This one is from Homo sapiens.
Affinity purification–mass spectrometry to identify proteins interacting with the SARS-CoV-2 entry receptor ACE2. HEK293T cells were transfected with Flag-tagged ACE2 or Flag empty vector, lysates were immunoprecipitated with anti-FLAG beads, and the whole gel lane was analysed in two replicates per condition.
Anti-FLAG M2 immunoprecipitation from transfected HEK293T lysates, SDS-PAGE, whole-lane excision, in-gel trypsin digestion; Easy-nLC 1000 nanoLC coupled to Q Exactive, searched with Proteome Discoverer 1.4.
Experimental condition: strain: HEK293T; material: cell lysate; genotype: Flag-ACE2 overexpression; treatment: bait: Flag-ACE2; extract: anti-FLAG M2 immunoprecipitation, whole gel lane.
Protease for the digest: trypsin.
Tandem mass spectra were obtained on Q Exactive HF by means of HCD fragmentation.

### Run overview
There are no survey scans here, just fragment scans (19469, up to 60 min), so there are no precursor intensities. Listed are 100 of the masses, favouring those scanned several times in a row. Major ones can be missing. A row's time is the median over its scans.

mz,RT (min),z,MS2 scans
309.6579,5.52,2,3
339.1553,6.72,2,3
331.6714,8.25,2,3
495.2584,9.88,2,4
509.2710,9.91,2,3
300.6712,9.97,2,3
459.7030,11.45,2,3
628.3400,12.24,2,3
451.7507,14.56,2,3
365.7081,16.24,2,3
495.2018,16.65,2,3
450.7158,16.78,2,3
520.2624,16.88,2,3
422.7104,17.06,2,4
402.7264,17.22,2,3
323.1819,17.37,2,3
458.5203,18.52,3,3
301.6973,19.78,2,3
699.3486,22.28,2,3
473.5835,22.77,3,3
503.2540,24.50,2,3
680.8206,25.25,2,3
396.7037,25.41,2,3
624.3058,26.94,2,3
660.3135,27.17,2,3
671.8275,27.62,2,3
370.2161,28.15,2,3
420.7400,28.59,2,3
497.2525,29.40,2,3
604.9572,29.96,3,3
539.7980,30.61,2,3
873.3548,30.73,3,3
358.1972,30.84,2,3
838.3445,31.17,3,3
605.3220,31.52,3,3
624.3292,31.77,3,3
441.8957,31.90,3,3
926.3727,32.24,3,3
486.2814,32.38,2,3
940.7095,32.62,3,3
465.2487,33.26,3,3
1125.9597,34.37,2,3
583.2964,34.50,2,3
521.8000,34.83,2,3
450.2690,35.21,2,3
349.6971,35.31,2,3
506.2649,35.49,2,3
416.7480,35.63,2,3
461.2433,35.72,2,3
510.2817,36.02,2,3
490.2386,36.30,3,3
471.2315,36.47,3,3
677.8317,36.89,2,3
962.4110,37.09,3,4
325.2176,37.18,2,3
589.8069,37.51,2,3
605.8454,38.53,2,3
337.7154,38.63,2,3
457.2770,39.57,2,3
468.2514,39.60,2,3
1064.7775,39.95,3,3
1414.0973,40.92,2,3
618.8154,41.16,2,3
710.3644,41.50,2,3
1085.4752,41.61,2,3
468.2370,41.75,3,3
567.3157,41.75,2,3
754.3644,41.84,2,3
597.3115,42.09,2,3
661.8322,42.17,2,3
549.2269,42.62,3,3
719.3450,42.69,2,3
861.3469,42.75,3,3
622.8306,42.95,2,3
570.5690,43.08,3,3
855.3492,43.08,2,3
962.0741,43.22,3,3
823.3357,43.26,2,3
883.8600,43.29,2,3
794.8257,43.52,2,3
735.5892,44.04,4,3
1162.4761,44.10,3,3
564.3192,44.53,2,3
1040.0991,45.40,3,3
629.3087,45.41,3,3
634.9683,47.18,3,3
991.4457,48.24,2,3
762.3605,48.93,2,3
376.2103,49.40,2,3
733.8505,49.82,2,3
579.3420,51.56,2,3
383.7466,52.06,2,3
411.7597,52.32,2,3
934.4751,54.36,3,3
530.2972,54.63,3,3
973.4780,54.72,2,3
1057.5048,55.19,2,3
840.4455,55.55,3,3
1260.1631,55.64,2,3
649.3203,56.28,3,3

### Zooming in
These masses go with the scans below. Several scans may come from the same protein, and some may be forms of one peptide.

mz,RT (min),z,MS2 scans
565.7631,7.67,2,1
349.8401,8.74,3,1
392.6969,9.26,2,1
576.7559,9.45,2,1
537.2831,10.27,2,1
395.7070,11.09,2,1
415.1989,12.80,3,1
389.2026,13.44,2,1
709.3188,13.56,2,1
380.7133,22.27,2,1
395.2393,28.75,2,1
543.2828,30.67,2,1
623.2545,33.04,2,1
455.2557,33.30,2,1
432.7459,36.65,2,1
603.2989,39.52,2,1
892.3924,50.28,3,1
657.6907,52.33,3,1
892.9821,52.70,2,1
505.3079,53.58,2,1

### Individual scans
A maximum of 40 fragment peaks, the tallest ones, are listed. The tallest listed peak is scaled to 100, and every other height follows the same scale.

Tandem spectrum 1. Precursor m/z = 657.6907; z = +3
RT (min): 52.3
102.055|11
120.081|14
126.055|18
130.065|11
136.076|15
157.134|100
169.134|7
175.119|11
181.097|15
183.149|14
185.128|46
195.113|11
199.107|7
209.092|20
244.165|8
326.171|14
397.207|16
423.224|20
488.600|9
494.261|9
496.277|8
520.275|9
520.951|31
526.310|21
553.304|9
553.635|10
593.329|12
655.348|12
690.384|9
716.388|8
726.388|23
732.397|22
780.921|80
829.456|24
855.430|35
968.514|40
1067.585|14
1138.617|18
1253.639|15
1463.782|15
Assignment: AIEPPPLDAVIEAEHTLR
Posterior probability: 0.99
Peak assignments: 102.055 immonium E, 157.134 a2, 175.119 y1, 185.128 b2, 195.113 internal PP, 326.171 internal PLD, 397.207 internal PLDA, 423.224 internal PPLD, 494.261 internal PPLDA, 496.277 internal PLDAV, 520.275 internal PPPLD, 526.310 y4, 553.304 y15 3+, 553.635 y15 3+ isotope, 593.329 internal PPLDAV, 655.348 y5, 726.388 y6, 732.397 y13 2+, 780.921 y14 2+, 829.456 y15 2+, 855.430 y7, 968.514 y8, 1067.585 y9, 1138.617 y10, 1253.639 y11, 1463.782 y13

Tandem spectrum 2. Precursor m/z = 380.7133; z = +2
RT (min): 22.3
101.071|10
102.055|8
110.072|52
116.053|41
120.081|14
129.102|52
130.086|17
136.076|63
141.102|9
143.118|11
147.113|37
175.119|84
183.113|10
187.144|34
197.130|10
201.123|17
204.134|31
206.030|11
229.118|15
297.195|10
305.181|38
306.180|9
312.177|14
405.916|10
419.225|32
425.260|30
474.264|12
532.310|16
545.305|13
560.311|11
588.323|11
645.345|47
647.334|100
Assignment: IDLNTGK
Posterior probability: 0.99
Peak assignments: 129.102 y1-H2O, 130.086 y1-NH3, 147.113 y1, 201.123 a2, 204.134 y2, 229.118 b2, 305.181 y3, 419.225 y4, 532.310 y5, 647.334 y6

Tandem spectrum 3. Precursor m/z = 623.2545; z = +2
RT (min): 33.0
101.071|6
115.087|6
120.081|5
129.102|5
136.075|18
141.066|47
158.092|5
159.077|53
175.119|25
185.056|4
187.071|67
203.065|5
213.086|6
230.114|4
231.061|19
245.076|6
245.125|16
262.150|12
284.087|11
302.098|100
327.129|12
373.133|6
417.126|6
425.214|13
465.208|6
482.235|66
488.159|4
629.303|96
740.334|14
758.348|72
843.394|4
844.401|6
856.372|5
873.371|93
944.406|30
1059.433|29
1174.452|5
Assignment: ADDADEFGYSR
Posterior probability: 0.99
Peak assignments: 120.081 immonium F, 136.075 immonium Y, 158.092 y1-NH3, 159.077 a2, 175.119 y1, 187.071 b2, 203.065 internal DD-CO, 231.061 internal DD, 245.076 internal DE, 245.125 y2-NH3, 262.150 y2, 284.087 b3-H2O, 302.098 b3, 373.133 b4, 417.126 internal DDAD, 425.214 y3, 465.208 y4-NH3, 482.235 y4, 488.159 b5, 629.303 y5, 740.334 y6-H2O, 758.348 y6, 873.371 y7, 944.406 y8, 1059.433 y9, 1174.452 y10

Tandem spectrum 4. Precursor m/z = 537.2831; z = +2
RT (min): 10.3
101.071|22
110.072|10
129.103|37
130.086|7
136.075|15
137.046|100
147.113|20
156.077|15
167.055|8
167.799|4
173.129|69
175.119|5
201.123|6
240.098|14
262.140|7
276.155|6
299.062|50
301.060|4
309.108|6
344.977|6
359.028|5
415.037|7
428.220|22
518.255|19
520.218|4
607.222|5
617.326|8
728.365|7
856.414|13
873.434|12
Assignment: TVQQVNQEK
Posterior probability: 0.90
Peak assignments: 101.071 immonium Q, 129.103 y1-H2O, 130.086 y1-NH3, 147.113 y1, 173.129 a2, 201.123 b2, 276.155 y2, 428.220 y7-H2O 2+, 518.255 y4, 617.326 y5, 856.414 y7-NH3, 873.434 y7

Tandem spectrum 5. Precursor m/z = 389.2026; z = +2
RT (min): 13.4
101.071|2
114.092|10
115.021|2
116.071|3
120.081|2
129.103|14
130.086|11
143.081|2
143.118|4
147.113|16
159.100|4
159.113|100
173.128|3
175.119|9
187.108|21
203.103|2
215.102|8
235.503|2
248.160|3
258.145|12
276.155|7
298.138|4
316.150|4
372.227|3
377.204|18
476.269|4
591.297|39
Assignment: SVDVTEK
Posterior probability: 0.99
Peak assignments: 129.103 y1-H2O, 130.086 y1-NH3, 147.113 y1, 159.113 a2, 187.108 b2, 215.102 internal VD, 258.145 y2-H2O, 276.155 y2, 298.138 internal DVT-H2O, 316.150 internal DVT, 377.204 y3, 476.269 y4, 591.297 y5

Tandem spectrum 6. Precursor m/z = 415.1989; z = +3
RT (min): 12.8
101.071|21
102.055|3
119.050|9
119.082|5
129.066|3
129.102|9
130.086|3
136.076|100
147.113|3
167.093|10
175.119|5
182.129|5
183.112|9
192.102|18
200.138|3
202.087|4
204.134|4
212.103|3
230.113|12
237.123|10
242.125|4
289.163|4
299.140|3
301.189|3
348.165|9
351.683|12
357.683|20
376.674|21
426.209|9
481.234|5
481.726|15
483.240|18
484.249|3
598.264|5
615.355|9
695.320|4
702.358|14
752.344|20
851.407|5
Assignment: YTQVGPDH[Carbamidomethyl]NR
Posterior probability: 0.90
Peak assignments: 101.071 immonium Q, 136.076 immonium Y, 175.119 y1, 212.103 internal TQ-H2O, 230.113 internal TQ, 237.123 a2, 242.125 y3 2+, 289.163 y2, 348.165 y5 2+, 376.674 y6 2+, 426.209 y7 2+, 481.234 y8-H2O 2+, 481.726 y8-NH3 2+, 483.240 y3, 598.264 y4, 695.320 y5, 752.344 y6, 851.407 y7

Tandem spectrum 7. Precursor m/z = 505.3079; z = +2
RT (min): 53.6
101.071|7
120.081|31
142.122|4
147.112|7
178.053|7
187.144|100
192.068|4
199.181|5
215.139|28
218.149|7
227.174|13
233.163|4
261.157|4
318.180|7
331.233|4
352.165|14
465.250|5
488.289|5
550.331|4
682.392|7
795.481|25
Assignment: TLLGFFLAK
Posterior probability: 0.99
Peak assignments: 120.081 immonium F, 147.112 y1, 187.144 a2, 199.181 internal LL-CO, 215.139 b2, 218.149 y2, 227.174 internal LL, 233.163 internal FL-CO, 261.157 internal FL, 318.180 internal LGF, 331.233 y3, 352.165 internal GFF, 465.250 internal LGFF, 682.392 y6, 795.481 y7

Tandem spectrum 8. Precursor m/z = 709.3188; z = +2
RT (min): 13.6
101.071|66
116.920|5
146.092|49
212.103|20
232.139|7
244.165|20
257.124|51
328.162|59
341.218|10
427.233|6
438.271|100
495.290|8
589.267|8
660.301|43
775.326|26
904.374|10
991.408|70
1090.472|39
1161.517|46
Assignment: [Carbamidomethyl]-AQAVSEDAGGNEGR
Posterior probability: 0.70
Peak assignments: 101.071 a1, 232.139 y2, 257.124 b2, 328.162 b3, 427.233 b4, 589.267 y6, 660.301 y7, 775.326 y8, 904.374 y9, 991.408 y10, 1090.472 y11, 1161.517 y12

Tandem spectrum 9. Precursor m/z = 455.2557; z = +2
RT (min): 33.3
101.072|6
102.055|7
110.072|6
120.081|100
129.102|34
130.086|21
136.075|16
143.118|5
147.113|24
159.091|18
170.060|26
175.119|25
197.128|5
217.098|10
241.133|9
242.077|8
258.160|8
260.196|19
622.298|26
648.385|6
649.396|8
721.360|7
Assignment: no peptide assigned

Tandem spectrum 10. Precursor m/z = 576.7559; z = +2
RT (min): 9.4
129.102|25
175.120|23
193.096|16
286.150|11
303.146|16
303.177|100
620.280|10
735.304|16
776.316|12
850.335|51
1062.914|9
Assignment: [Carbamidomethyl]-YRQDDDQR
Posterior probability: 0.55
Next best: YRQD[Carbamidomethyl]DDQR (prob. 0.10)
Same sequence; the site is what is uncertain.
Peak assignments under the best match: 175.120 y1, 193.096 a1, 286.150 y2-NH3, 303.177 y2, 620.280 b4, 735.304 b5, 776.316 y6, 850.335 b6

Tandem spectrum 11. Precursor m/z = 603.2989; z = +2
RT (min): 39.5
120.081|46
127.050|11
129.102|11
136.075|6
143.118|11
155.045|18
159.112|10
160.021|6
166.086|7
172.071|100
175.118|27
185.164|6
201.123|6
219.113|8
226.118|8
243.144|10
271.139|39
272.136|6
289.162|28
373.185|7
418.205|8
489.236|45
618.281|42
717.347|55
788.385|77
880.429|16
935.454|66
Assignment: GNVFAVEAENR
Posterior probability: 0.99
Peak assignments: 120.081 immonium F, 155.045 b2-NH3, 172.071 b2, 175.118 y1, 219.113 internal FA, 243.144 a3, 271.139 b3, 272.136 y2-NH3, 289.162 y2, 418.205 b4, 489.236 b5, 618.281 y5, 717.347 b7, 788.385 b8, 935.454 y8

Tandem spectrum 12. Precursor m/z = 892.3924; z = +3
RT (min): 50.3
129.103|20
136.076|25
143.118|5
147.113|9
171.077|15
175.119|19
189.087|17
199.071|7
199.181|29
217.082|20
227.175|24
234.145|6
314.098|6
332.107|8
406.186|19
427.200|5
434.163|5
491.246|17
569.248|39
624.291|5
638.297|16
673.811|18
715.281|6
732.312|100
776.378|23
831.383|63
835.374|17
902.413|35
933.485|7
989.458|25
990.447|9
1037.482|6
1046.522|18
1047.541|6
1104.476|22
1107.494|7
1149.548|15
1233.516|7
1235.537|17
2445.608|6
Assignment: SSSATYMQLSTPTSEDSAVYYC[Carbamidomethyl]AR
Posterior probability: 0.90
Peak assignments: 136.076 immonium Y, 171.077 internal ST-H2O, 175.119 y1, 189.087 internal ST, 199.071 internal SE-H2O, 217.082 internal SE, 314.098 internal SED-H2O, 332.107 internal SED, 406.186 y3, 569.248 y4, 715.281 y5-NH3, 732.312 y5, 831.383 y6, 902.413 y7, 989.458 y8, 1104.476 y9, 1233.516 y10

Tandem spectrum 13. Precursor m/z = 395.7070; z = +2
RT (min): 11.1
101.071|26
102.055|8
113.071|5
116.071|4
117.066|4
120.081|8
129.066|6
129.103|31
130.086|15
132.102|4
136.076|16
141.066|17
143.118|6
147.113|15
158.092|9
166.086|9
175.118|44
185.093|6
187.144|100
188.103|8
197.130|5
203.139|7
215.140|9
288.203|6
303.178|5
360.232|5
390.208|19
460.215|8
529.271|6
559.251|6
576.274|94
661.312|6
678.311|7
Assignment: TLGESQR
Posterior probability: 0.95
Peak assignments: 101.071 immonium Q, 102.055 immonium E, 158.092 y1-NH3, 175.118 y1, 187.144 a2, 197.130 b2-H2O, 215.140 b2, 303.178 y2, 390.208 y3, 559.251 y5-NH3, 576.274 y5

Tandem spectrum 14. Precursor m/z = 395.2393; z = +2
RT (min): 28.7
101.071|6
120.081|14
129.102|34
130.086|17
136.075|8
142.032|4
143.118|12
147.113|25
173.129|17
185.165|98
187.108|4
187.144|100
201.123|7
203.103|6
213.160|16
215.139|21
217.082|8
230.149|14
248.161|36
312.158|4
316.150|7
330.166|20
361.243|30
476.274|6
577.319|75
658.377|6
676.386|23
Assignment: LVTDLTK
Posterior probability: 0.95
Peak assignments: 129.102 y1-H2O, 130.086 y1-NH3, 147.113 y1, 173.129 internal VT-CO, 185.165 a2, 187.144 internal LT-CO, 201.123 internal VT, 213.160 b2, 215.139 internal LT, 217.082 internal TD, 230.149 y2-H2O, 248.161 y2, 312.158 internal TDL-H2O, 316.150 internal VTD, 330.166 internal TDL, 361.243 y3, 476.274 y4, 577.319 y5, 658.377 y6-H2O, 676.386 y6

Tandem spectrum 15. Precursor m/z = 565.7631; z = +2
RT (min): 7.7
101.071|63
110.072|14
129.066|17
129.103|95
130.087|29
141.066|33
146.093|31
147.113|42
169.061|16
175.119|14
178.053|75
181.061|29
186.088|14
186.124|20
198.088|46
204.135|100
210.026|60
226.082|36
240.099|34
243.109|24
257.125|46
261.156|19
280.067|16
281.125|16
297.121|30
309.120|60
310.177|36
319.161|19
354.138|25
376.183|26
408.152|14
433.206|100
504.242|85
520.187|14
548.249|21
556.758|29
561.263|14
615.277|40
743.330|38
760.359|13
Assignment: [Carbamidomethyl]-QGQQQAGGDGK
Posterior probability: 0.70
Peak assignments: 101.071 immonium Q, 129.066 internal AG, 129.103 y1-H2O, 130.087 y1-NH3, 147.113 y1, 186.088 b1, 186.124 y2-H2O, 204.135 y2, 226.082 b2-NH3, 243.109 b2, 257.125 internal QQ, 319.161 y3, 354.138 b3-NH3, 376.183 y4, 433.206 y5, 504.242 y6, 556.758 prec-H2O 2+, 615.277 y7-NH3, 743.330 y8-NH3, 760.359 y8

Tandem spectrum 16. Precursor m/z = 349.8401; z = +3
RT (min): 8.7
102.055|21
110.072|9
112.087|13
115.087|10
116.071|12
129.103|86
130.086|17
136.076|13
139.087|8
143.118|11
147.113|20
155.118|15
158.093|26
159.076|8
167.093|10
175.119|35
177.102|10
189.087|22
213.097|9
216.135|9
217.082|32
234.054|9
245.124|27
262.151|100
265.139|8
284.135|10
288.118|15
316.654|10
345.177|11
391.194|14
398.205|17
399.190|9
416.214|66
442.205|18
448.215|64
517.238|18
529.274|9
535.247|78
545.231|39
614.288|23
Assignment: KSEAPSGESR
Posterior probability: 0.99
Peak assignments: 102.055 immonium E, 112.087 immonium R-NH3, 158.093 y1-NH3, 175.119 y1, 189.087 internal SE-CO, 216.135 b2, 217.082 internal SE, 245.124 y2-NH3, 262.151 y2, 288.118 internal SEA, 316.654 y6 2+, 345.177 b3, 391.194 y3, 398.205 b4-H2O, 399.190 b4-NH3, 416.214 b4, 448.215 y4, 517.238 y5-H2O, 535.247 y5, 614.288 y6-H2O

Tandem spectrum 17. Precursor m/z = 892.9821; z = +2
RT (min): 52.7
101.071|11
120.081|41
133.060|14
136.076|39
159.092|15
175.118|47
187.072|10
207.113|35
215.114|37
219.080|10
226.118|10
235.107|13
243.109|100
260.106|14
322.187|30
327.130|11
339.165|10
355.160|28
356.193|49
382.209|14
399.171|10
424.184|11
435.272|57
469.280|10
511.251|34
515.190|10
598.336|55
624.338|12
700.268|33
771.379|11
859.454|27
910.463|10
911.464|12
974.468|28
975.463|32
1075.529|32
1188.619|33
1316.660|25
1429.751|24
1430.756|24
Assignment: [Carbamidomethyl]-NALLQLTDSQIADVAR
Posterior probability: 0.35
Peak assignments: 101.071 immonium Q, 175.118 y1, 215.114 a2, 243.109 b2, 339.165 b3-NH3, 356.193 b3, 469.280 b4, 859.454 y8, 1075.529 y10, 1188.619 y11, 1316.660 y12, 1429.751 y13, 1430.756 y13 isotope

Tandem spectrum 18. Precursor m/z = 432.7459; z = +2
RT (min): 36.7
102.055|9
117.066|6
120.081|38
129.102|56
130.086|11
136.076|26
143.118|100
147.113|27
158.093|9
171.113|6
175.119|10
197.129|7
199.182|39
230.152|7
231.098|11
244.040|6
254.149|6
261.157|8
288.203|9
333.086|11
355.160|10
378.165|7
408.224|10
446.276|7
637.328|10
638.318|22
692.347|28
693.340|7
Assignment: unassigned

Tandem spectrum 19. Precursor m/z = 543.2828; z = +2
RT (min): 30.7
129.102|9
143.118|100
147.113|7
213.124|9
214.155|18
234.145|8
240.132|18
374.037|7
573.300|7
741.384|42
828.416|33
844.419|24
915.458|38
Assignment: KQSKYESSK as its M+1 isotope
Posterior probability: 0.90
Peak assignments: 129.102 y1-H2O, 147.113 y1, 234.145 y2, 240.132 b2-NH3, 741.384 y6, 828.416 y7

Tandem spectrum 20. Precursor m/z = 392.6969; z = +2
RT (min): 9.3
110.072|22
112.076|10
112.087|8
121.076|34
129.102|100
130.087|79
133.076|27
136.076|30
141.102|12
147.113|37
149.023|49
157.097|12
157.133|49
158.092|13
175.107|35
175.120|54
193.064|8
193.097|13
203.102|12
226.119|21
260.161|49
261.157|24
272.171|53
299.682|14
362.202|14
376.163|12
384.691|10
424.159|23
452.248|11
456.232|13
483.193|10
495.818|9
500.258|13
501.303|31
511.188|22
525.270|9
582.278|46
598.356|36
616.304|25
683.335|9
Assignment: TTGYTNK
Posterior probability: 0.99
Peak assignments: 129.102 y1-H2O, 130.087 y1-NH3, 136.076 immonium Y, 147.113 y1, 175.107 a2, 203.102 b2, 261.157 y2, 362.202 y3, 525.270 y4, 683.335 y6

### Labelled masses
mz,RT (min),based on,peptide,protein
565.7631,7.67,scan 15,[Carbamidomethyl]-QGQQQAGGDGK (uncertain),"a variant or close relative of HNRNPU, if the peptide is right"
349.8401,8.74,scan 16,KSEAPSGESR,EIF3C (or a close relative)
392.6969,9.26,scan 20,TTGYTNK,YTHDC2
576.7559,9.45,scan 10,[Carbamidomethyl]-YRQDDDQR (uncertain),"SND1, if the peptide is right"
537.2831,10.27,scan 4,TVQQVNQEK,RAD50
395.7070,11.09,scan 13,TLGESQR,SRGAP2
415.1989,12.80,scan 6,YTQVGPDH[Carbamidomethyl]NR,DHX9
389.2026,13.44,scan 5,SVDVTEK,DHX29 (or a close relative)
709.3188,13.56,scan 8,[Carbamidomethyl]-AQAVSEDAGGNEGR (uncertain),"EIF3B, if the peptide is right"
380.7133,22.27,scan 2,IDLNTGK,POLA1
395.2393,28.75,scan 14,LVTDLTK,"ALB of Bos taurus, a contaminant"
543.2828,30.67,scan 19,KQSKYESSK as its M+1 isotope,RFC1
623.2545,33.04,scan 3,ADDADEFGYSR,SND1
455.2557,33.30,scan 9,unknown,-
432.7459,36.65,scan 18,unknown,-
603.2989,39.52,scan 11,GNVFAVEAENR,YTHDC2
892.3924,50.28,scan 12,SSSATYMQLSTPTSEDSAVYYC[Carbamidomethyl]AR,-
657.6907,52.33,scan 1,AIEPPPLDAVIEAEHTLR,DHX9
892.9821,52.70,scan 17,[Carbamidomethyl]-NALLQLTDSQIADVAR (only a guess),"SNRNP200, if the peptide is right"
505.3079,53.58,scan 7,TLLGFFLAK,POLA1

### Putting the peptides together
- Scans 1 and 6: 2 peptides of ATP-dependent RNA helicase A (DHX9, Q08211). These scans cover residues 200-209 and 820-837 of its 1270 residues.
- Scans 2 and 7: 2 peptides of DNA polymerase alpha catalytic subunit (POLA1, P09884). These scans cover residues 396-402 and 617-625 of its 1462 residues.
- Scans 11 and 20: 2 peptides of 3'-5' RNA helicase YTHDC2 (YTHDC2, Q9H6S0). These scans cover residues 151-161 and 386-392 of its 1430 residues.